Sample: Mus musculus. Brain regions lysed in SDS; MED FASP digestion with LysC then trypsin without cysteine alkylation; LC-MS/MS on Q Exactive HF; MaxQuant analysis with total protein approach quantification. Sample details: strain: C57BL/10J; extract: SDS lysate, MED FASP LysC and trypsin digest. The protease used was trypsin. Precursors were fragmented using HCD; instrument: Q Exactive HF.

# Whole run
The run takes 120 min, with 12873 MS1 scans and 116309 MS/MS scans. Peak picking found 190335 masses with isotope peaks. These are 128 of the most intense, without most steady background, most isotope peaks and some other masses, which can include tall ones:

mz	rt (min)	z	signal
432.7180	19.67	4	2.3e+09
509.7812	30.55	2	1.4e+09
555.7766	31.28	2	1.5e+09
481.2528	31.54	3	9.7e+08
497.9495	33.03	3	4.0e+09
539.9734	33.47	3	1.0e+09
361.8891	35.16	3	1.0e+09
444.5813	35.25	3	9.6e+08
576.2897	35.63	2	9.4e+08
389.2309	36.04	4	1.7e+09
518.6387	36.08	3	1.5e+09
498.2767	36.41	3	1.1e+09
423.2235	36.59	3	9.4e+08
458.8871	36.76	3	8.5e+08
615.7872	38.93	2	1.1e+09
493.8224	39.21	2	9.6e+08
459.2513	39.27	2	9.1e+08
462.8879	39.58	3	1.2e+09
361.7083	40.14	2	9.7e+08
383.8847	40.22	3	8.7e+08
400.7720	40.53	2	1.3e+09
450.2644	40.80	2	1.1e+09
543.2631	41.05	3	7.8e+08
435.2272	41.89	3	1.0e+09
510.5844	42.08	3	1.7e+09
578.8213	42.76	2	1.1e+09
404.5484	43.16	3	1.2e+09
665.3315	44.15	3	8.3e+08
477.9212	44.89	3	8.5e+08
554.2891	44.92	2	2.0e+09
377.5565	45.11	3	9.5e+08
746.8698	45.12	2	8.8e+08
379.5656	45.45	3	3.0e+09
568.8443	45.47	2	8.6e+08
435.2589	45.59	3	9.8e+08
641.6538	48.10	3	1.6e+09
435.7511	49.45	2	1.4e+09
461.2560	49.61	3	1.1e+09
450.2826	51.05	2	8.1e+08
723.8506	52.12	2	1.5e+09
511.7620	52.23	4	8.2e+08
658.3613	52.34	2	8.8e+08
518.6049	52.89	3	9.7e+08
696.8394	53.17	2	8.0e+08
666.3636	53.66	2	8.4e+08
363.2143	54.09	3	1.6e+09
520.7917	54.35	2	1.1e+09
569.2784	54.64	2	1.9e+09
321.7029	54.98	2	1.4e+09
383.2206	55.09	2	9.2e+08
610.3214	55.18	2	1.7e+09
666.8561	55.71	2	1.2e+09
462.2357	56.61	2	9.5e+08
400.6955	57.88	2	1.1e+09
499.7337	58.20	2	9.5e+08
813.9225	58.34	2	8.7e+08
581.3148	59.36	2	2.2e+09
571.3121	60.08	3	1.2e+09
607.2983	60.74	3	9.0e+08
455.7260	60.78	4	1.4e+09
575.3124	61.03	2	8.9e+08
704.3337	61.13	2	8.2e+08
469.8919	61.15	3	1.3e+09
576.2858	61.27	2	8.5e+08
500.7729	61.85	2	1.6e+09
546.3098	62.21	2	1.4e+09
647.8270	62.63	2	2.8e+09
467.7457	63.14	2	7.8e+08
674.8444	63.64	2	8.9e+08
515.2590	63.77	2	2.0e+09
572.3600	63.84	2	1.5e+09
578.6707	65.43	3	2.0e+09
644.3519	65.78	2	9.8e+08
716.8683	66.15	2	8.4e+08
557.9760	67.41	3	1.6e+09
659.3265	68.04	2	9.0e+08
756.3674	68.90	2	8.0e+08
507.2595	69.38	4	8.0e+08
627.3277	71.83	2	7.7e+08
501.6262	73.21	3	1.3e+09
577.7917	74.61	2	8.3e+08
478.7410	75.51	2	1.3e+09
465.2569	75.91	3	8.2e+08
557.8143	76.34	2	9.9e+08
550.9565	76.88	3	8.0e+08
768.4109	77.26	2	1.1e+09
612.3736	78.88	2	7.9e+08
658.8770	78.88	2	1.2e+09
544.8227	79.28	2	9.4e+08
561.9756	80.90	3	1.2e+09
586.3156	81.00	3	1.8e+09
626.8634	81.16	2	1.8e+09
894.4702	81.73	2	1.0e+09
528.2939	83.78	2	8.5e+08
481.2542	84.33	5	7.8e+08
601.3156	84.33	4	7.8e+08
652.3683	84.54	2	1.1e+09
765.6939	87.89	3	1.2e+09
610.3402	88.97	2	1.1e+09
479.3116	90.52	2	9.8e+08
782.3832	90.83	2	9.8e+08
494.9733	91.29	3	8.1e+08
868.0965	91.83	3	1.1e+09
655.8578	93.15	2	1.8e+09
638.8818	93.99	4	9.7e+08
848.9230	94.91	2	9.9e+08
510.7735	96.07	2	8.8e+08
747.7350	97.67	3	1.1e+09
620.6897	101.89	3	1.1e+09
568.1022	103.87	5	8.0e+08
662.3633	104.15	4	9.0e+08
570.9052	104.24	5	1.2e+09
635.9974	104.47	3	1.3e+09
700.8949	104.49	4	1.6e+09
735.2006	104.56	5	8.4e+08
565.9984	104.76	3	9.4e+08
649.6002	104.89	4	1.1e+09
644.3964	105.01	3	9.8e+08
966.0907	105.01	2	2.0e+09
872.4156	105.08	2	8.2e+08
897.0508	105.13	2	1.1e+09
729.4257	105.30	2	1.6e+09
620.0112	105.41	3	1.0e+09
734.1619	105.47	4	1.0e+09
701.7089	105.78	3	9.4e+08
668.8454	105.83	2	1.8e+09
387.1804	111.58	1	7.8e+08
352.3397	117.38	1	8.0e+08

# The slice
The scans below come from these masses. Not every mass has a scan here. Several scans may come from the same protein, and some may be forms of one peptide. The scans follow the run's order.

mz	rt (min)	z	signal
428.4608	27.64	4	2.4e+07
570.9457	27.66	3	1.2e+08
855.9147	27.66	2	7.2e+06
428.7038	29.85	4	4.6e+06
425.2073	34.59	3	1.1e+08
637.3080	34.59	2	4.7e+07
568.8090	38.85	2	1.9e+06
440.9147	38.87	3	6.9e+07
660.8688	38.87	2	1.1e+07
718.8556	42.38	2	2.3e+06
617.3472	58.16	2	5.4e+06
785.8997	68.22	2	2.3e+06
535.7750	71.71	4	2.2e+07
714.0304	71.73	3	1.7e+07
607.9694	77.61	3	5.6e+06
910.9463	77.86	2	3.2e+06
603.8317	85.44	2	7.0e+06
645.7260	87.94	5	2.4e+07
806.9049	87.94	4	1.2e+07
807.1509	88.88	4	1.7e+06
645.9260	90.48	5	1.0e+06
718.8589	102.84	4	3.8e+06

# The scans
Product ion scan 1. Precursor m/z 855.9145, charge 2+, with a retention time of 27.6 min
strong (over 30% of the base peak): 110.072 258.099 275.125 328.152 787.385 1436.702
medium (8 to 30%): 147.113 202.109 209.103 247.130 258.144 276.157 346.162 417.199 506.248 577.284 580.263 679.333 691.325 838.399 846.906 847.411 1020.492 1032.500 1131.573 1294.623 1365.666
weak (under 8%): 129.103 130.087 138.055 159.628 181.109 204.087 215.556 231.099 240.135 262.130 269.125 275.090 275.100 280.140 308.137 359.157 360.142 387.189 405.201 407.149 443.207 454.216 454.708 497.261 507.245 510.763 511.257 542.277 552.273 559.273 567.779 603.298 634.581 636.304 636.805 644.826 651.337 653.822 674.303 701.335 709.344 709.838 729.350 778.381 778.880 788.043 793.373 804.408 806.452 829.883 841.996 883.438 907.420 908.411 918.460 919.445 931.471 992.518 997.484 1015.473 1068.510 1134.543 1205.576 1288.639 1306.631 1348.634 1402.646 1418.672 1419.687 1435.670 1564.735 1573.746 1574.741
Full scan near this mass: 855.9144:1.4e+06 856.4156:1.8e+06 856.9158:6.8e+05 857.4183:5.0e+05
Suggested sequence: HHAAYVNNLNATEEK, probability 0.99
Protein: Superoxide dismutase [Mn], mitochondrial (Sod2, P09671)
Peak assignments: 110.072 -> H immonium; 129.103 -> y1-H2O+; 130.087 -> y1-NH3+; 147.113 -> y1+; 181.109 -> int(HA-CO); 209.103 -> int(HA); 231.099 -> int(TE); 247.130 -> a2+; 258.144 -> y2-H2O+; 275.125 -> b2+; 276.157 -> y2+; 280.140 -> int(HAA); 328.152 -> b3-H2O+; 346.162 -> b3+; 360.142 -> int(TEE); 387.189 -> y3-H2O+; 405.201 -> y3+; 417.199 -> b4+; 443.207 -> int(HAAY); 454.216 -> b8++; 506.248 -> y4+; 510.763 -> b9++; 559.273 -> y5-H2O+; 567.779 -> b10++; 577.284 -> y5+; 580.263 -> b5+; 603.298 -> b11++; 651.337 -> a6+; 653.822 -> b12++; 674.303 -> y6-NH3+; 679.333 -> b6+; 691.325 -> y6+; 709.344 -> b13-H2O++; 709.838 -> b13-NH3++; 778.381 -> y14-H2O++; 778.880 -> y14-NH3++; 787.385 -> y14++; 793.373 -> b7+; 804.408 -> y7+; 846.906 -> prec-H2O++; 847.411 -> prec-NH3++; 907.420 -> b8+; 918.460 -> y8+; 1015.473 -> y9-NH3+; 1020.492 -> b9+; 1032.500 -> y9+; 1131.573 -> y10+; 1134.543 -> b10+; 1205.576 -> b11+; 1288.639 -> b12-H2O+; 1294.623 -> y11+; 1306.631 -> b12+; 1348.634 -> y12-NH3+; 1365.666 -> y12+; 1418.672 -> b13-NH3+; 1419.687 -> y13-NH3+; 1435.670 -> b13+; 1436.702 -> y13+; 1564.735 -> b14+; 1573.746 -> y14+; 1574.741 -> y14+ 13C

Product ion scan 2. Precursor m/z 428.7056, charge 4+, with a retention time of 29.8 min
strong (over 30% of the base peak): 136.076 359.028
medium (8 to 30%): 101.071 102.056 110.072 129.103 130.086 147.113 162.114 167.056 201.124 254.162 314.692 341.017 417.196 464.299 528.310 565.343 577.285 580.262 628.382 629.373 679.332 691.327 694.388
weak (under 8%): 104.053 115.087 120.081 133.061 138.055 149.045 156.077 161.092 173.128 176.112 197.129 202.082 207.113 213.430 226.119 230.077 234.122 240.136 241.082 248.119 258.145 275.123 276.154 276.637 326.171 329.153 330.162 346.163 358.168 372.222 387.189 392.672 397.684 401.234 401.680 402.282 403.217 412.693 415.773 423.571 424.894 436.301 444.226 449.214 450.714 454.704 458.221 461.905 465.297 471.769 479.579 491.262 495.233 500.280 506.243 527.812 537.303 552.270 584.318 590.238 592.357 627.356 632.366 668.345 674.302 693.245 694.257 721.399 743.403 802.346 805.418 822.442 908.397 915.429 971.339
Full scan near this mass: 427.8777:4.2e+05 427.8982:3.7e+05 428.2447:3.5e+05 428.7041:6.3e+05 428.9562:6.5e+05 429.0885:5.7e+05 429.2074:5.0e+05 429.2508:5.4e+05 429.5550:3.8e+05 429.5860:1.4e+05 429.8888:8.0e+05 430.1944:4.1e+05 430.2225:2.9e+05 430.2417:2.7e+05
Relative to scan 1, the neutral mass is about 0.98 Da heavier. Shared peaks include scan 1's b4+, b5+, b6+, y1+, y2+, y4+, y5+ and y6+. Shifted by that mass, divided by the ion's charge: that scan's b8+ to 908.397, b8++ to 454.704.
Suggested sequence: HHAAYVN[+0.9840]NLNATEEK, probability 0.80; or HHAAYVNN[+0.9840]LNATEEK, probability 0.20
These differ only in where the modification sits.
Protein: Superoxide dismutase [Mn], mitochondrial (Sod2, P09671)
Peak assignments under the best match: 102.056 -> E immonium; 110.072 -> H immonium; 129.103 -> y1-H2O+; 130.086 -> y1-NH3+; 136.076 -> Y immonium; 147.113 -> y1+; 258.145 -> y2-H2O+; 275.123 -> b2+; 276.154 -> y2+; 346.163 -> b3+; 387.189 -> y3-H2O+; 397.684 -> b7++; 417.196 -> b4+; 454.704 -> b8++; 506.243 -> y4+; 552.270 -> a5+; 577.285 -> y5+; 580.262 -> b5+; 674.302 -> y6-NH3+; 679.332 -> b6+; 691.327 -> y6+; 908.397 -> b8+

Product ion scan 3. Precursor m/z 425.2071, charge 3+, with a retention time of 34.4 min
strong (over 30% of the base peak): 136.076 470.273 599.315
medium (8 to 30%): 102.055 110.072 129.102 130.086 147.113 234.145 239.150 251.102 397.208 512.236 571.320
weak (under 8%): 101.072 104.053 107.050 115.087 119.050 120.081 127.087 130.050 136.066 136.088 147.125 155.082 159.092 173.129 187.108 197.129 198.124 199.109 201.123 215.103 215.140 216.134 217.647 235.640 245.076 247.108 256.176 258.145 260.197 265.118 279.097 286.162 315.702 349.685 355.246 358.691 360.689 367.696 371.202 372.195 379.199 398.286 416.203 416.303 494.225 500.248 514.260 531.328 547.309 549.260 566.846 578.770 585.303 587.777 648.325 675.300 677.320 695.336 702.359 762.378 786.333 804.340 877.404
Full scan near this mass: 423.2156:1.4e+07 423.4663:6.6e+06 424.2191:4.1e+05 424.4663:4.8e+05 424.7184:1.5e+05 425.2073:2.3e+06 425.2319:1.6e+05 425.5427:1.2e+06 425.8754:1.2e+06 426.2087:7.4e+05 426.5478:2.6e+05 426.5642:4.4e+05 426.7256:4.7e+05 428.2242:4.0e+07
Suggested sequence: VRVDEYDYSK, probability 0.99
Protein: Succinate dehydrogenase [ubiquinone] flavoprotein subunit, mitochondrial (Sdha, Q8K2B3)
Peak assignments: 102.055 -> E immonium; 120.081 -> b2-NH3++; 129.102 -> y1-H2O+; 130.086 -> y1-NH3+; 136.076 -> Y immonium; 147.113 -> y1+; 187.108 -> int(VD-CO); 199.109 -> y3++; 215.103 -> int(VD); 216.134 -> y2-H2O+; 234.145 -> y2+; 235.640 -> b4++; 239.150 -> b2-NH3+; 245.076 -> int(DE); 251.102 -> int(YS); 256.176 -> b2+; 279.097 -> int(YD); 355.246 -> b3+; 371.202 -> int(RVD); 379.199 -> y3-H2O+; 397.208 -> y3+; 470.273 -> b4+; 494.225 -> y4-H2O+; 500.248 -> int(RVDE); 512.236 -> y4+; 571.320 -> a5+; 578.770 -> y9-H2O++; 587.777 -> y9++; 599.315 -> b5+; 675.300 -> y5+; 762.378 -> b6+; 786.333 -> y6-H2O+; 804.340 -> y6+; 877.404 -> b7+

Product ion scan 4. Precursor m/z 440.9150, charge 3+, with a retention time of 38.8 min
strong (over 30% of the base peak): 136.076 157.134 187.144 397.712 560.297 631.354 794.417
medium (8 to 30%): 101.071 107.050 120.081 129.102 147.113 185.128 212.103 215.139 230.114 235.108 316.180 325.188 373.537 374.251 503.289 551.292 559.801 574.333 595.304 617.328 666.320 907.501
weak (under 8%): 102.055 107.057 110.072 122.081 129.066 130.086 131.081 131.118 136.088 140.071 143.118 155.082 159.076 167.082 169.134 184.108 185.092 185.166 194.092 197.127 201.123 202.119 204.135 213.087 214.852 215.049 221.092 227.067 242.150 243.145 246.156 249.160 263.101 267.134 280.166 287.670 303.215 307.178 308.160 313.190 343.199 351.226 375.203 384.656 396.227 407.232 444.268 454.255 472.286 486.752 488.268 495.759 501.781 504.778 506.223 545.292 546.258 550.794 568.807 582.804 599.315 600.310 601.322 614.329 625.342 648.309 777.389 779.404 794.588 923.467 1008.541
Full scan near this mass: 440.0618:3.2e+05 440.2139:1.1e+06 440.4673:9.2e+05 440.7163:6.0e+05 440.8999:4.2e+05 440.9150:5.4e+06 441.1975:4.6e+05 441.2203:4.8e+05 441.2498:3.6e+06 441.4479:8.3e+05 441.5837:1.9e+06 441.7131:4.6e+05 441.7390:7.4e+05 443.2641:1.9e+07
Suggested sequence: ALQTIYGAEARK, probability 0.99
Protein: Succinate dehydrogenase [ubiquinone] flavoprotein subunit, mitochondrial (Sdha, Q8K2B3)
Peak assignments: 101.071 -> Q immonium; 102.055 -> E immonium; 129.066 -> int(GA); 129.102 -> y1-H2O+; 130.086 -> y1-NH3+; 136.076 -> Y immonium; 147.113 -> y1+; 157.134 -> a2+; 185.128 -> b2+; 187.144 -> int(TI-CO); 197.127 -> int(TI-H2O); 202.119 -> int(QT-CO); 212.103 -> int(QT-H2O); 215.139 -> int(TI); 221.092 -> int(YG); 230.114 -> int(QT); 242.150 -> int(LQ); 243.145 -> y4-H2O++; 287.670 -> y5++; 303.215 -> y2+; 307.178 -> y6-H2O++; 313.190 -> b3+; 316.180 -> y6++; 325.188 -> int(LQT-H2O); 343.199 -> int(LQT); 374.251 -> y3+; 396.227 -> b4-H2O+; 397.712 -> y7++; 454.255 -> y8++; 503.289 -> y4+; 504.778 -> y9++; 559.801 -> y10-H2O++; 560.297 -> y10-NH3++; 568.807 -> y10++; 574.333 -> y5+; 614.329 -> y6-NH3+; 631.354 -> y6+; 777.389 -> y7-NH3+; 794.417 -> y7+; 907.501 -> y8+; 1008.541 -> y9+

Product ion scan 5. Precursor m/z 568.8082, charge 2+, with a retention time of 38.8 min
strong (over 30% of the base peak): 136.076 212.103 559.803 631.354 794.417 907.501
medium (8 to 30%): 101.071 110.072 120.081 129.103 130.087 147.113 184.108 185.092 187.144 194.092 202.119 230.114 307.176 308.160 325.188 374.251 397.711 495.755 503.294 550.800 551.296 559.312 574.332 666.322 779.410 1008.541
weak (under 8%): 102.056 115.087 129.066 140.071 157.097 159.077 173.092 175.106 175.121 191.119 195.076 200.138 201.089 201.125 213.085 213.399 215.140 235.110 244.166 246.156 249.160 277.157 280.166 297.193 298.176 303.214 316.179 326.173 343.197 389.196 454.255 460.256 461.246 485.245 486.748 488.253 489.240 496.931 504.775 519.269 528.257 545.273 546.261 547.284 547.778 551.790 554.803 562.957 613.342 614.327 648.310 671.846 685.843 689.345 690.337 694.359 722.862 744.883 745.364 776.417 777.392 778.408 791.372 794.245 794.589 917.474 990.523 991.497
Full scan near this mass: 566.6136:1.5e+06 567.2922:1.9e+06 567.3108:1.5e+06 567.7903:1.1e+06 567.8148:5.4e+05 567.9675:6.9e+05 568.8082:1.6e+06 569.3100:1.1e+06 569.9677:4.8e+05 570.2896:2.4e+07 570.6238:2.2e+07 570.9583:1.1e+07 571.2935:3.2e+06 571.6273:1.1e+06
Compared with scan 4, this peptide measures about 184.12 Da lighter. The two peak together, so the shorter may have broken off the longer in the ion source. Shared peaks include scan 4's y6+, y6++, y7+, y7++, y8+, y8++, y9+ and y9++.
Suggested sequence: QTIYGAEARK, probability 0.99
Protein: Succinate dehydrogenase [ubiquinone] flavoprotein subunit, mitochondrial (Sdha, Q8K2B3)
Peak assignments: 101.071 -> a1+; 102.056 -> E immonium; 129.066 -> int(GA); 129.103 -> y1-H2O+; 130.087 -> y1-NH3+; 136.076 -> Y immonium; 147.113 -> y1+; 173.092 -> int(AE-CO); 187.144 -> int(TI-CO); 201.089 -> int(AE); 202.119 -> a2+; 212.103 -> b2-H2O+; 213.085 -> b2-NH3+; 215.140 -> int(TI); 230.114 -> b2+; 303.214 -> y2+; 307.176 -> y6-H2O++; 316.179 -> y6++; 325.188 -> b3-H2O+; 326.173 -> b3-NH3+; 343.197 -> b3+; 374.251 -> y3+; 389.196 -> y7-NH3++; 397.711 -> y7++; 454.255 -> y8++; 486.748 -> b9-H2O++; 488.253 -> b4-H2O+; 489.240 -> b4-NH3+; 495.755 -> b9++; 503.294 -> y4+; 504.775 -> y9++; 545.273 -> b5-H2O+; 546.261 -> b5-NH3+; 559.803 -> prec-H2O++; 574.332 -> y5+; 613.342 -> y6-H2O+; 614.327 -> y6-NH3+; 631.354 -> y6+; 777.392 -> y7-NH3+; 794.417 -> y7+; 907.501 -> y8+; 1008.541 -> y9+

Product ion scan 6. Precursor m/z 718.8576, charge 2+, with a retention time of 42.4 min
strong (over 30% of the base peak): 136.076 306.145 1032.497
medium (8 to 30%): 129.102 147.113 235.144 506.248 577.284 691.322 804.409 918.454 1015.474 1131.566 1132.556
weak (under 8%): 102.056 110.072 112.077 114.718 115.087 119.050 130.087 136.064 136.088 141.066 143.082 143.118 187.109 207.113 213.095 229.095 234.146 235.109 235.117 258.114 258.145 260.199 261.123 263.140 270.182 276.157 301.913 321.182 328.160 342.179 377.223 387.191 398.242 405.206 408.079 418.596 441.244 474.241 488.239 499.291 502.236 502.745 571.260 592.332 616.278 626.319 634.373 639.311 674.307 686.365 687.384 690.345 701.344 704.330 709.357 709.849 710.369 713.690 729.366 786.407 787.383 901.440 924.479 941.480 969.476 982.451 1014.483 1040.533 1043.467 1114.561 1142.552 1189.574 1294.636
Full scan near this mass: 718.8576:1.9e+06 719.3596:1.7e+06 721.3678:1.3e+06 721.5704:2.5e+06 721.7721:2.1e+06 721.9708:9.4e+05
Against scan 1, this peptide measures about 274.11 Da lighter. Recurring here: scan 1's y2+, y4+, y5+, y6+, y7+, y8+, y10+ and y11+. Shifted by that mass: that scan's b4+ to 143.082 (b2+ here), b5+ to 306.145 (b3+ here), b12+ to 1032.497 (b10+ here).
Suggested sequence: AAYVNNLNATEEK, probability 0.99
Protein: Superoxide dismutase [Mn], mitochondrial (Sod2, P09671)
Peak assignments: 102.056 -> E immonium; 115.087 -> a2+; 129.102 -> y1-H2O+; 130.087 -> y1-NH3+; 136.076 -> Y immonium; 143.082 -> b2+; 147.113 -> y1+; 207.113 -> int(AY-CO); 229.095 -> int(NN); 235.109 -> int(AY); 235.144 -> int(YV-CO); 258.145 -> y2-H2O+; 263.140 -> int(YV); 276.157 -> y2+; 306.145 -> b3+; 328.160 -> int(VNN); 342.179 -> int(NNL); 387.191 -> y3-H2O+; 441.244 -> int(VNNL); 488.239 -> y4-H2O+; 502.236 -> b5-NH3+; 506.248 -> y4+; 577.284 -> y5+; 616.278 -> b6-NH3+; 639.311 -> y11-NH3++; 674.307 -> y6-NH3+; 691.322 -> y6+; 709.849 -> prec-H2O++; 729.366 -> b7-NH3+; 786.407 -> y7-H2O+; 787.383 -> y7-NH3+; 804.409 -> y7+; 901.440 -> y8-NH3+; 918.454 -> y8+; 1015.474 -> b10-NH3+; 1032.497 -> b10+; 1131.566 -> y10+; 1294.636 -> y11+

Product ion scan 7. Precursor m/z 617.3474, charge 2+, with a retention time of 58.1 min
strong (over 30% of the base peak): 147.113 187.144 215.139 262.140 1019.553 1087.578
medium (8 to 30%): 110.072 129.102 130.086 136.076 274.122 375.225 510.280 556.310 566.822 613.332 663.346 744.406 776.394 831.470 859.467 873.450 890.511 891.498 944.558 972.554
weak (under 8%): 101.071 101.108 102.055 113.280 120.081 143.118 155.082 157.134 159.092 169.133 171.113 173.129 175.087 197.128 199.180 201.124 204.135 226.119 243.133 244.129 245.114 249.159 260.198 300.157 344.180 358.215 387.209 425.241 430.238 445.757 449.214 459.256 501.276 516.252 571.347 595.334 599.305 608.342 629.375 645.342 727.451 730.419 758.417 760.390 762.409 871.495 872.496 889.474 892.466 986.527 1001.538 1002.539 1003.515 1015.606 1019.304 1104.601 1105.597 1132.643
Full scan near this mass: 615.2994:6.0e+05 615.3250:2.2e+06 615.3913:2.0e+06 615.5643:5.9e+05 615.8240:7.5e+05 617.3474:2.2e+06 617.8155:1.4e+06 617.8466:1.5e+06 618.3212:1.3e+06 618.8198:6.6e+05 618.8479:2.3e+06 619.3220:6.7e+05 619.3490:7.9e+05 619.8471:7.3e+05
Suggested sequence: TLEYRPVIDK, probability 0.99
Protein: Succinate dehydrogenase [ubiquinone] flavoprotein subunit, mitochondrial (Sdha, Q8K2B3)
Peak assignments: 101.108 -> K immonium; 102.055 -> E immonium; 129.102 -> y1-H2O+; 130.086 -> y1-NH3+; 136.076 -> Y immonium; 147.113 -> y1+; 187.144 -> a2+; 197.128 -> b2-H2O+; 215.139 -> b2+; 243.133 -> int(LE); 244.129 -> y2-H2O+; 245.114 -> y2-NH3+; 262.140 -> y2+; 344.180 -> b3+; 375.225 -> y3+; 425.241 -> int(PVID); 430.238 -> b7++; 445.757 -> y7++; 449.214 -> int(EYR); 501.276 -> y8-H2O++; 510.280 -> y8++; 566.822 -> y9++; 571.347 -> y5+; 608.342 -> prec-H2O++; 645.342 -> b5-H2O+; 663.346 -> b5+; 727.451 -> y6+; 831.470 -> a7+; 859.467 -> b7+; 872.496 -> y7-H2O+; 890.511 -> y7+; 944.558 -> a8+; 972.554 -> b8+; 1001.538 -> y8-H2O+; 1002.539 -> y8-H2O+ 13C; 1019.553 -> y8+; 1087.578 -> b9+; 1132.643 -> y9+

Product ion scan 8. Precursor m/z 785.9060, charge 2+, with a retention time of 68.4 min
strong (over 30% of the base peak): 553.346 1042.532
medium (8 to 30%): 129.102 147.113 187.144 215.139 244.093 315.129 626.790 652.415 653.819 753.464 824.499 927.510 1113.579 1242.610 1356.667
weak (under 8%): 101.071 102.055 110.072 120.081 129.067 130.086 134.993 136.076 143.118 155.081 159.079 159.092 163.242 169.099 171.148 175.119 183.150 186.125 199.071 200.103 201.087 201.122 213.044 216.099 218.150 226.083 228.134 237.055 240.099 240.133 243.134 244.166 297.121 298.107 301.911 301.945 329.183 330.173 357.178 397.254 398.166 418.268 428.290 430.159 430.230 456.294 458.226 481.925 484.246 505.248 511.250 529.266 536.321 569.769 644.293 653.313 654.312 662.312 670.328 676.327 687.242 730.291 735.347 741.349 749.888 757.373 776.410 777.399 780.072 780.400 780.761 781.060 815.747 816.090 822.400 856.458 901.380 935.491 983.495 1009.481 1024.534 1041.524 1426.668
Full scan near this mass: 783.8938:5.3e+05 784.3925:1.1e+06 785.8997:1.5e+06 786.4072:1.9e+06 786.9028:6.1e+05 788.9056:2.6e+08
Suggested sequence: TLNEADCATVPPAIR, probability 0.90
Protein: Succinate dehydrogenase [ubiquinone] flavoprotein subunit, mitochondrial (Sdha, Q8K2B3)
Peak assignments: 102.055 -> E immonium; 169.099 -> int(PA); 175.119 -> y1+; 187.144 -> a2+; 201.087 -> int(EA); 201.122 -> int(TV); 215.139 -> b2+; 216.099 -> int(NE-CO); 226.083 -> int(NE-H2O); 228.134 -> int(LN); 244.093 -> int(NE); 297.121 -> int(NEA-H2O); 315.129 -> int(NEA); 329.183 -> b3+; 357.178 -> int(LNE); 430.159 -> int(NEAD); 430.230 -> a4+; 456.294 -> y4+; 458.226 -> b4+; 511.250 -> b5-H2O+; 529.266 -> b5+; 536.321 -> y5-NH3+; 553.346 -> y5+; 644.293 -> b6+; 652.415 -> y6+; 670.328 -> y13-NH3++; 753.464 -> y7+; 777.399 -> prec-NH3++; 824.499 -> y8+; 901.380 -> b9-H2O+; 927.510 -> y9+; 1024.534 -> y10-H2O+; 1042.532 -> y10+; 1113.579 -> y11+; 1242.610 -> y12+; 1356.667 -> y13+

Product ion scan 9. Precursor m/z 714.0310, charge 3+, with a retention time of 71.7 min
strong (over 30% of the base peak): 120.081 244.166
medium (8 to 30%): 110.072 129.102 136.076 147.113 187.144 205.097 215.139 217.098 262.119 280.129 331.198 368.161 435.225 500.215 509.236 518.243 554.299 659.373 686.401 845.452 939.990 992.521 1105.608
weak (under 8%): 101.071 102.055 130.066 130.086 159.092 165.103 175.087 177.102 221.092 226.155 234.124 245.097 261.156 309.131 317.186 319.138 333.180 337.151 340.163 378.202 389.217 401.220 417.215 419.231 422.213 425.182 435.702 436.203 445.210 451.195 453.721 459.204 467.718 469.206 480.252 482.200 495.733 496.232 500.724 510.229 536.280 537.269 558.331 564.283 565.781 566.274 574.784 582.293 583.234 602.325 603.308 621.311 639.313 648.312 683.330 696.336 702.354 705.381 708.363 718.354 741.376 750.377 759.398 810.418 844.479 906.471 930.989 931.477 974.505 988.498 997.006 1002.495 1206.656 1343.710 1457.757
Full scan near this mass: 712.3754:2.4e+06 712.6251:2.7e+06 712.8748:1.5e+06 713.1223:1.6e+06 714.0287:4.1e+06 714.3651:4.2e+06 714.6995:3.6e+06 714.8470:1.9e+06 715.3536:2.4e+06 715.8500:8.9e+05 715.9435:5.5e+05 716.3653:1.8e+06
Suggested sequence: FNGGGHINHTIFWTNLSPK, probability 0.99
Protein: Superoxide dismutase [Mn], mitochondrial (Sod2, P09671)
Peak assignments: 110.072 -> H immonium; 120.081 -> F immonium; 129.102 -> y1-H2O+; 130.086 -> y1-NH3+; 147.113 -> y1+; 159.092 -> W immonium; 187.144 -> int(TI-CO); 215.139 -> int(TI); 226.155 -> y2-H2O+; 234.124 -> a2+; 244.166 -> y2+; 262.119 -> b2+; 309.131 -> int(GGGH); 319.138 -> b3+; 331.198 -> y3+; 422.213 -> int(GHIN); 459.204 -> b9-NH3++; 467.718 -> b9++; 509.236 -> b10-H2O++; 518.243 -> b10++; 558.331 -> y5+; 565.781 -> b11-H2O++; 566.274 -> b11-NH3++; 574.784 -> b11++; 639.313 -> b12-H2O++; 648.312 -> b12++; 659.373 -> y6+; 683.330 -> b7+; 845.452 -> y7+; 931.477 -> y17-NH3++; 939.990 -> y17++; 974.505 -> y8-H2O+; 992.521 -> y8+; 997.006 -> y18++; 1105.608 -> y9+; 1206.656 -> y10+; 1343.710 -> y11+; 1457.757 -> y12+

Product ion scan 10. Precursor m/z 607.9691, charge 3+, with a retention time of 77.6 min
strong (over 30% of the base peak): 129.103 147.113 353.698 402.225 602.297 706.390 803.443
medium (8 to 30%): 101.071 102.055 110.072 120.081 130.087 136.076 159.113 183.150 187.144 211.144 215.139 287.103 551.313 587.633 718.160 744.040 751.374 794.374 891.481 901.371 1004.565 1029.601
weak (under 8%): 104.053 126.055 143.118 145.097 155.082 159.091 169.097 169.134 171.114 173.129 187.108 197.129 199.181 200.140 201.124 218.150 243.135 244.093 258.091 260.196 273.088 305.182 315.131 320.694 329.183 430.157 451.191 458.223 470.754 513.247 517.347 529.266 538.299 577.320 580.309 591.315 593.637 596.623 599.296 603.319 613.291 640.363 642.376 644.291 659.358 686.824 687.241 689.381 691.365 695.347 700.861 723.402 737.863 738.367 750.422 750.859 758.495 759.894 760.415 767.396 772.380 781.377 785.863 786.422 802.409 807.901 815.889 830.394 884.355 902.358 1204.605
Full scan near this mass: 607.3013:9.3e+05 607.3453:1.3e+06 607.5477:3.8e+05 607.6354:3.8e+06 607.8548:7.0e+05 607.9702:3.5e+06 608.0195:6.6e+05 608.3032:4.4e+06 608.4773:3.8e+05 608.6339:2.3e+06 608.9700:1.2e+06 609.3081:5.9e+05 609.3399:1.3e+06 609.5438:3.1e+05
Suggested sequence: TLNEADCATVPPAIRSY at M+1, probability 0.99
Protein: Succinate dehydrogenase [ubiquinone] flavoprotein subunit, mitochondrial (Sdha, Q8K2B3)
Peak assignments: 102.055 -> E immonium; 136.076 -> Y immonium; 187.144 -> a2+; 197.129 -> b2-H2O+; 215.139 -> b2+; 315.131 -> int(NEA); 329.183 -> b3+; 353.698 -> y6++; 402.225 -> y7++; 430.157 -> int(NEAD); 458.223 -> b4+; 529.266 -> b5+; 538.299 -> y4+; 644.291 -> b6+; 706.390 -> y6+; 786.422 -> y7-NH3+; 803.443 -> y7+; 901.371 -> b9-H2O+; 902.358 -> b9-NH3+

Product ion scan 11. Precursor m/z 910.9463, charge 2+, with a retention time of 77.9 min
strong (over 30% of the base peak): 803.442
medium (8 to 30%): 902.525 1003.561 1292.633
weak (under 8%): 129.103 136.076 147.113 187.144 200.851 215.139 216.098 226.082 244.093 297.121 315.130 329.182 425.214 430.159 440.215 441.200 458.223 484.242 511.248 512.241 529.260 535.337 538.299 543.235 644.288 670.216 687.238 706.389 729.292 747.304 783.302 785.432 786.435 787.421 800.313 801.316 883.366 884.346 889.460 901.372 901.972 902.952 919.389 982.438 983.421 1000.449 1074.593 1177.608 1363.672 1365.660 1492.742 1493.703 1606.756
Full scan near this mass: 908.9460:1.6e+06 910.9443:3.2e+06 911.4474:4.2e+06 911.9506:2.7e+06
Against scan 8, this peptide measures about 250.08 Da heavier. Recurring here: that scan's b2+, b3+, b4+, b5+ and b6+. Moved by the same mass: that scan's y4+ to 706.389 (y6+ here), y5+ to 803.442 (y7+ here), y7+ to 1003.561 (y9+ here), y8+ to 1074.593 (y10+ here), y9+ to 1177.608 (y11+ here).
Suggested sequence: TLNEADCATVPPAIRSY, probability 0.99
Protein: Succinate dehydrogenase [ubiquinone] flavoprotein subunit, mitochondrial (Sdha, Q8K2B3)
Peak assignments: 136.076 -> Y immonium; 187.144 -> a2+; 215.139 -> b2+; 216.098 -> int(NE-CO); 226.082 -> int(NE-H2O); 244.093 -> int(NE); 297.121 -> int(NEA-H2O); 315.130 -> int(NEA); 329.182 -> b3+; 425.214 -> y3+; 430.159 -> int(NEAD); 440.215 -> b4-H2O+; 441.200 -> b4-NH3+; 458.223 -> b4+; 511.248 -> b5-H2O+; 512.241 -> b5-NH3+; 529.260 -> b5+; 535.337 -> int(PPAIR); 538.299 -> y4+; 644.288 -> b6+; 706.389 -> y6+; 729.292 -> b7-H2O+; 747.304 -> b7+; 785.432 -> y7-H2O+; 801.316 -> b8-NH3+; 803.442 -> y7+; 901.372 -> b9-H2O+; 919.389 -> b9+; 1000.449 -> b10-H2O+; 1003.561 -> y9+; 1074.593 -> y10+; 1177.608 -> y11+; 1292.633 -> y12+; 1363.672 -> y13+; 1606.756 -> y15+

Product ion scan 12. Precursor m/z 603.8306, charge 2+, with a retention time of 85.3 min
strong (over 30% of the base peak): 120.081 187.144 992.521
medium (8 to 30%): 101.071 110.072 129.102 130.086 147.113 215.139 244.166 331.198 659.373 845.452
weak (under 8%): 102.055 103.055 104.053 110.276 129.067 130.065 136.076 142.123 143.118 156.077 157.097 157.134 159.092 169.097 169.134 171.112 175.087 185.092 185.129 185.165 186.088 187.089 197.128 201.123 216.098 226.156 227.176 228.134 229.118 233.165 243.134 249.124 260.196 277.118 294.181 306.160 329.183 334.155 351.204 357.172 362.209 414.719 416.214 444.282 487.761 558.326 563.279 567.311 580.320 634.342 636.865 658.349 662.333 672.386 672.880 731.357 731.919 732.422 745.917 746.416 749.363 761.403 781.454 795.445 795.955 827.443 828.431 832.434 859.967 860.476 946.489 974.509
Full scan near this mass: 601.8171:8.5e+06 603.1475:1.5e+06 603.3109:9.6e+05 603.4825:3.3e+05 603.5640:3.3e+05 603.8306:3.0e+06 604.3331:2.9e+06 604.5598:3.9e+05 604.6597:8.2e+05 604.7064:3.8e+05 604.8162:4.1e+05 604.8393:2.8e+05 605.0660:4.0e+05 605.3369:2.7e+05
Relative to scan 9, this peptide measures about 933.42 Da lighter. The peaks in common include scan 9's y1+, y2+, y3+, y5+, y6+, y7+ and y8+.
Suggested sequence: TIFWTNLSPK, probability 0.99
Protein: Superoxide dismutase [Mn], mitochondrial (Sod2, P09671)
Peak assignments: 120.081 -> F immonium; 129.102 -> y1-H2O+; 130.086 -> y1-NH3+; 147.113 -> y1+; 157.097 -> int(SP-CO); 159.092 -> W immonium; 185.092 -> int(SP); 187.144 -> a2+; 197.128 -> b2-H2O+; 201.123 -> int(LS); 215.139 -> b2+; 216.098 -> int(TN); 226.156 -> y2-H2O+; 228.134 -> int(NL); 244.166 -> y2+; 306.160 -> int(FW-CO); 329.183 -> int(TNL); 331.198 -> y3+; 334.155 -> int(FW); 362.209 -> b3+; 414.719 -> y7-NH3++; 416.214 -> int(TNLS); 444.282 -> y4+; 487.761 -> y8-H2O++; 558.326 -> y5+; 659.373 -> y6+; 827.443 -> y7-H2O+; 828.431 -> y7-NH3+; 845.452 -> y7+; 974.509 -> y8-H2O+; 992.521 -> y8+

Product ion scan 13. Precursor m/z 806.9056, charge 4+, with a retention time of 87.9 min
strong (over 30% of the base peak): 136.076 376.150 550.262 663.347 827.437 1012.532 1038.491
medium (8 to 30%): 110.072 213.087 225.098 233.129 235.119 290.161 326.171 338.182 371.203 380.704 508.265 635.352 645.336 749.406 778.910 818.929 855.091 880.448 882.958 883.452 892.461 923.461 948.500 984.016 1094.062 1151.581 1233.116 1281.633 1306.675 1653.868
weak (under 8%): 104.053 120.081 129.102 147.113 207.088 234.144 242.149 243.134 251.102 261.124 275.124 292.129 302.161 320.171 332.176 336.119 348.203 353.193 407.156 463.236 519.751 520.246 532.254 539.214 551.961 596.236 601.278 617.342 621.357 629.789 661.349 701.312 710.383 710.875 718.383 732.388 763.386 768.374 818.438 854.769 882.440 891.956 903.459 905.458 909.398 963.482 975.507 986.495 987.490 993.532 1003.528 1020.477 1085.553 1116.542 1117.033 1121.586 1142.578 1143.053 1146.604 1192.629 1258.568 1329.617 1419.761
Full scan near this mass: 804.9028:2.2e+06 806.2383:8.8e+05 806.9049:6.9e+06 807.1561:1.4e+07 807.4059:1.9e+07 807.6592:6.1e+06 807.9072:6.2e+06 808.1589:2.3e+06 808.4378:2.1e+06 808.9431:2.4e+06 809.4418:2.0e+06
Suggested sequence: HSLPDLPYDYGALEPHINAQIMQLHHSK, probability 0.99
Protein: Superoxide dismutase [Mn], mitochondrial (Sod2, P09671)
Peak assignments: 104.053 -> M immonium; 110.072 -> H immonium; 129.102 -> y1-H2O+; 136.076 -> Y immonium; 147.113 -> y1+; 207.088 -> b2-H2O+; 213.087 -> int(PD); 225.098 -> b2+; 233.129 -> int(PY-CO); 234.144 -> y2+; 235.119 -> int(PH); 242.149 -> int(QI); 243.134 -> int(LE); 261.124 -> int(PY); 275.124 -> int(HH); 292.129 -> int(YGA); 320.171 -> b3-H2O+; 326.171 -> int(LPD); 332.176 -> b6++; 336.119 -> int(DYG); 338.182 -> b3+; 348.203 -> int(PHI); 353.193 -> y3-H2O+; 371.203 -> y3+; 376.150 -> int(PYD); 380.704 -> b7++; 407.156 -> int(DYGA); 508.265 -> y4+; 519.751 -> b9++; 532.254 -> b5-H2O+; 539.214 -> int(PYDY); 550.262 -> b5+; 551.961 -> y14+++; 596.236 -> int(PYDYG); 601.278 -> b10++; 621.357 -> y5+; 629.789 -> b11++; 635.352 -> a6+; 645.336 -> b6-H2O+; 663.347 -> b6+; 701.312 -> int(PDLPYD); 710.383 -> y12++; 732.388 -> y6-NH3+; 749.406 -> y6+; 778.910 -> y13++; 818.438 -> y14-H2O++; 818.929 -> y14-NH3++; 827.437 -> y14++; 854.769 -> y22+++; 880.448 -> y7+; 882.958 -> y15-H2O++; 883.452 -> y15-NH3++; 891.956 -> y15++; 892.461 -> y23+++; 905.458 -> b8-H2O+; 923.461 -> b8+; 948.500 -> y16++; 975.507 -> y8-H2O+; 984.016 -> y17++; 993.532 -> y8+; 1003.528 -> y18-H2O++; 1012.532 -> y18++; 1020.477 -> b9-H2O+; 1038.491 -> b9+; 1085.553 -> y19-NH3++; 1094.062 -> y19++; 1116.542 -> b20++; 1121.586 -> y9+; 1142.578 -> y20-H2O++; 1143.053 -> y20-NH3++; 1151.581 -> y20++; 1192.629 -> y10+; 1233.116 -> y21++; 1258.568 -> b11+; 1281.633 -> y22++; 1306.675 -> y11+; 1329.617 -> b12+; 1419.761 -> y12+; 1653.868 -> y14+

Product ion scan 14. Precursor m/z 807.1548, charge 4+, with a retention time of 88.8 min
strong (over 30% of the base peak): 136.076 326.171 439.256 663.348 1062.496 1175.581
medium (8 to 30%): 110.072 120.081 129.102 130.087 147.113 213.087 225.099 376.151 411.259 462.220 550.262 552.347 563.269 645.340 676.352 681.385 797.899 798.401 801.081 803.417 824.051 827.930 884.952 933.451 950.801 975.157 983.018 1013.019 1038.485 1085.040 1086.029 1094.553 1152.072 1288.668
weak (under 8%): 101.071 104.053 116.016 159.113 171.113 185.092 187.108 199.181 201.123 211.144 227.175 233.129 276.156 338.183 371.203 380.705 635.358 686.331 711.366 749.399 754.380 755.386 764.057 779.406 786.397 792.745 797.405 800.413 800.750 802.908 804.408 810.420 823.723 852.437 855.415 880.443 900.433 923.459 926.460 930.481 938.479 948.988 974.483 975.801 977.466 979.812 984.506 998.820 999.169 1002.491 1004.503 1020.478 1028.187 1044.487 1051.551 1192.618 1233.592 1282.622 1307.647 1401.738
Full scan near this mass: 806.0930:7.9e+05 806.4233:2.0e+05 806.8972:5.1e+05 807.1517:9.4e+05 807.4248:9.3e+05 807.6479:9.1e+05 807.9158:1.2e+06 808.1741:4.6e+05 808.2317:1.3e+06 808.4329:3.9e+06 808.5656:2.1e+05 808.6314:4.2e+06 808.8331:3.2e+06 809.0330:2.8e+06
Against scan 13, this peptide measures about 1.00 Da heavier. Shared peaks include scan 13's b7++, b8+, b9+, y1+, y3+, y6+, y7+ and y10+. Moved by the same mass, divided by the ion's charge: scan 13's y11+ to 1307.647, y13++ to 779.406, y14++ to 827.930, y16++ to 948.988, y17++ to 984.506.
Suggested sequence: HSLPDLPYDYGALEPHIN[+0.9840]AQIMQLHHSK, probability 0.98
Protein: Superoxide dismutase [Mn], mitochondrial (Sod2, P09671)
Peak assignments: 101.071 -> Q immonium; 104.053 -> M immonium; 110.072 -> H immonium; 129.102 -> y1-H2O+; 130.087 -> y1-NH3+; 136.076 -> Y immonium; 147.113 -> y1+; 225.099 -> b2+; 326.171 -> int(LPD); 338.183 -> b3+; 371.203 -> y3+; 376.151 -> int(PYD); 380.705 -> b7++; 439.256 -> int(LPDL); 550.262 -> b5+; 645.340 -> b6-H2O+; 663.348 -> b6+; 749.399 -> y6+; 779.406 -> y13++; 802.908 -> prec-NH3++++; 827.930 -> y14++; 880.443 -> y7+; 923.459 -> b8+; 948.988 -> y16++; 984.506 -> y17++; 1004.503 -> y18-NH3++; 1013.019 -> y18++; 1020.478 -> b9-H2O+; 1038.485 -> b9+; 1044.487 -> b19-NH3++; 1086.029 -> y19-NH3++; 1094.553 -> y19++; 1152.072 -> y20++; 1175.581 -> y10-NH3+; 1192.618 -> y10+; 1233.592 -> y21++; 1307.647 -> y11+

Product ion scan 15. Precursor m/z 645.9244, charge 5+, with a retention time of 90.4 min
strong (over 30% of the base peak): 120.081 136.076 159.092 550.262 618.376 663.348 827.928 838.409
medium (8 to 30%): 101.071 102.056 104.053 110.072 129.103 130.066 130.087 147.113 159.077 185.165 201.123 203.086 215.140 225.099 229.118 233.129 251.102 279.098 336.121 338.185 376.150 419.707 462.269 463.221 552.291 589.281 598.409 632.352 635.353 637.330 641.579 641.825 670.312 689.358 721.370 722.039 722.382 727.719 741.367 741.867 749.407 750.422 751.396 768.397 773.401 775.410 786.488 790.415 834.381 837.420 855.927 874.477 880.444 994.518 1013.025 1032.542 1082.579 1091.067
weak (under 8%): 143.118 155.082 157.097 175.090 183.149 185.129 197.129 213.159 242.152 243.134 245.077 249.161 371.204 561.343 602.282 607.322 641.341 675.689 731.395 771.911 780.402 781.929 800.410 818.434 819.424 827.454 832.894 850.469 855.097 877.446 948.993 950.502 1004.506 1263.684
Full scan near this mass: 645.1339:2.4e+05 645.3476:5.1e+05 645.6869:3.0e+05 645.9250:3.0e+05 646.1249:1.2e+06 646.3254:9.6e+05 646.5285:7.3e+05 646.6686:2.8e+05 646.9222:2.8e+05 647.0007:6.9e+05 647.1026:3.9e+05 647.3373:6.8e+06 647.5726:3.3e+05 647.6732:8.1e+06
The same neutral mass as scan 14, in a different charge state, but 2 min later. Recurring here: scan 14's b6+, y1+, y3+, y6+, y7+, y14++, y16++ and y18++.
Suggested sequence: HSLPDLPYDYGALEPHIN[+0.9840]AQIMQLHHSK, probability 0.60; or HSLPDLPYDYGALEPHINAQ[+0.9840]IMQLHHSK, probability 0.05
These differ only in where the modification sits.
Protein: Superoxide dismutase [Mn], mitochondrial (Sod2, P09671), if the peptide is right
Peak assignments under the best match: 101.071 -> Q immonium; 102.056 -> E immonium; 104.053 -> M immonium; 110.072 -> H immonium; 129.103 -> y1-H2O+; 130.087 -> y1-NH3+; 136.076 -> Y immonium; 147.113 -> y1+; 225.099 -> b2+; 242.152 -> int(GAL); 336.121 -> int(DYG); 338.185 -> b3+; 371.204 -> y3+; 376.150 -> int(PYD); 550.262 -> b5+; 552.291 -> y14+++; 635.353 -> a6+; 663.348 -> b6+; 675.689 -> y18+++; 731.395 -> y6-H2O+; 749.407 -> y6+; 819.424 -> y14-NH3++; 827.928 -> y14++; 855.097 -> y22+++; 880.444 -> y7+; 948.993 -> y16++; 1004.506 -> y18-NH3++; 1013.025 -> y18++

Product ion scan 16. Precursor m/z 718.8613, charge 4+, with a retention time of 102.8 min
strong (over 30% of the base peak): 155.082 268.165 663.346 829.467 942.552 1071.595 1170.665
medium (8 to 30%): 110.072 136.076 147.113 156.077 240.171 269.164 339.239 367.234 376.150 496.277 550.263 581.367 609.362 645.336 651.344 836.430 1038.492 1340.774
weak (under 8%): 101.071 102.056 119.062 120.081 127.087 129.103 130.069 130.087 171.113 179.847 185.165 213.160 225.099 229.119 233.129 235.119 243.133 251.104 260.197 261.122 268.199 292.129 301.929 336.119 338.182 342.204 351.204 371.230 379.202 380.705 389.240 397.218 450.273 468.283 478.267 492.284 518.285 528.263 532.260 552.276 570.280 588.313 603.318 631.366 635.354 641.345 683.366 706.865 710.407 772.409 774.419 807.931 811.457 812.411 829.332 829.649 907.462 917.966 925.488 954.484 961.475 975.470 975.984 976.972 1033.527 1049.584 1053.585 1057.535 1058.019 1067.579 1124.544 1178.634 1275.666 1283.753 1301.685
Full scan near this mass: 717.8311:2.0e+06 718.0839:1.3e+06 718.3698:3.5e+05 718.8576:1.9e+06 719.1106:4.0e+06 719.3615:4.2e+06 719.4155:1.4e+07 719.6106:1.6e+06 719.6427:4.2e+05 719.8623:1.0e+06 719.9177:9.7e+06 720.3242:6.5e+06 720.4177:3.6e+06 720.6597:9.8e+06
Relative to scan 13, this peptide measures about 352.18 Da lighter. The peaks in common include scan 13's b2+, b3+, b5+, b6+, b7++ and b9+. Shifted by that mass: scan 13's y7+ to 528.263 (y4+ here), y8+ to 641.345 (y5+ here), y11+ to 954.484 (y8+ here), y12+ to 1067.579 (y9+ here), y14+ to 1301.685 (y11+ here).
Suggested sequence: HSLPDLPYDYGALEPHINAQIMQLH, probability 0.99
Protein: Superoxide dismutase [Mn], mitochondrial (Sod2, P09671)
Peak assignments: 101.071 -> Q immonium; 102.056 -> E immonium; 110.072 -> H immonium; 136.076 -> Y immonium; 156.077 -> y1+; 225.099 -> b2+; 269.164 -> y2+; 292.129 -> int(YGA); 336.119 -> int(DYG); 338.182 -> b3+; 376.150 -> int(PYD); 380.705 -> b7++; 397.218 -> y3+; 528.263 -> y4+; 532.260 -> b5-H2O+; 550.263 -> b5+; 635.354 -> a6+; 641.345 -> y5+; 645.336 -> b6-H2O+; 651.344 -> y11++; 663.346 -> b6+; 706.865 -> y12-H2O++; 772.409 -> y13++; 807.931 -> y14++; 836.430 -> y15++; 917.966 -> y16++; 954.484 -> y8+; 975.470 -> y17++; 1038.492 -> b9+; 1067.579 -> y9+; 1301.685 -> y11+

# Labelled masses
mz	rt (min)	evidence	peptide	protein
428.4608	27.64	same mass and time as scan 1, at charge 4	HHAAYVNNLNATEEK	Sod2
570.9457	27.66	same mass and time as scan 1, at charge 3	HHAAYVNNLNATEEK	Sod2
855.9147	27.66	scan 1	HHAAYVNNLNATEEK	Sod2
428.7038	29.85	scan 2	HHAAYVN[+0.9840]NLNATEEK (site uncertain)	Sod2
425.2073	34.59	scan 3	VRVDEYDYSK	Sdha
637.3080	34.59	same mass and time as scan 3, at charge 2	VRVDEYDYSK	Sdha
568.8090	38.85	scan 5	QTIYGAEARK	Sdha
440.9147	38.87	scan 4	ALQTIYGAEARK	Sdha
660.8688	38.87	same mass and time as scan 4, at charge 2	ALQTIYGAEARK	Sdha
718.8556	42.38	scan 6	AAYVNNLNATEEK	Sod2
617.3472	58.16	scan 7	TLEYRPVIDK	Sdha
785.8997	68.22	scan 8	TLNEADCATVPPAIR	Sdha
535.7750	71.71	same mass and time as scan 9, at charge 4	FNGGGHINHTIFWTNLSPK	Sod2
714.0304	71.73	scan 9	FNGGGHINHTIFWTNLSPK	Sod2
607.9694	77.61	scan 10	TLNEADCATVPPAIRSY at M+1	Sdha
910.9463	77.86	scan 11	TLNEADCATVPPAIRSY	Sdha
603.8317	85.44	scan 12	TIFWTNLSPK	Sod2
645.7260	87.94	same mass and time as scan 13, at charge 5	HSLPDLPYDYGALEPHINAQIMQLHHSK	Sod2
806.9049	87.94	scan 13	HSLPDLPYDYGALEPHINAQIMQLHHSK	Sod2
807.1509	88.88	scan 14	HSLPDLPYDYGALEPHIN[+0.9840]AQIMQLHHSK	Sod2
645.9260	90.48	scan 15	HSLPDLPYDYGALEPHIN[+0.9840]AQIMQLHHSK (uncertain)	Sod2, if the peptide is right
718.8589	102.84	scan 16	HSLPDLPYDYGALEPHINAQIMQLH	Sod2

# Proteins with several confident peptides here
- Scans 1, 2, 6, 9, 12, 13, 14 and 16: 6 peptides of Superoxide dismutase [Mn], mitochondrial (Sod2, P09671). These scans cover residues 26-68 and 90-108 of its 222 residues. Scan 15 may belong here too.
- Scans 3, 4, 5, 7, 8, 10 and 11: 6 peptides of Succinate dehydrogenase [ubiquinone] flavoprotein subunit, mitochondrial (Sdha, Q8K2B3). These scans cover residues 575-586, 599-608 and 638-664 of its 664 residues.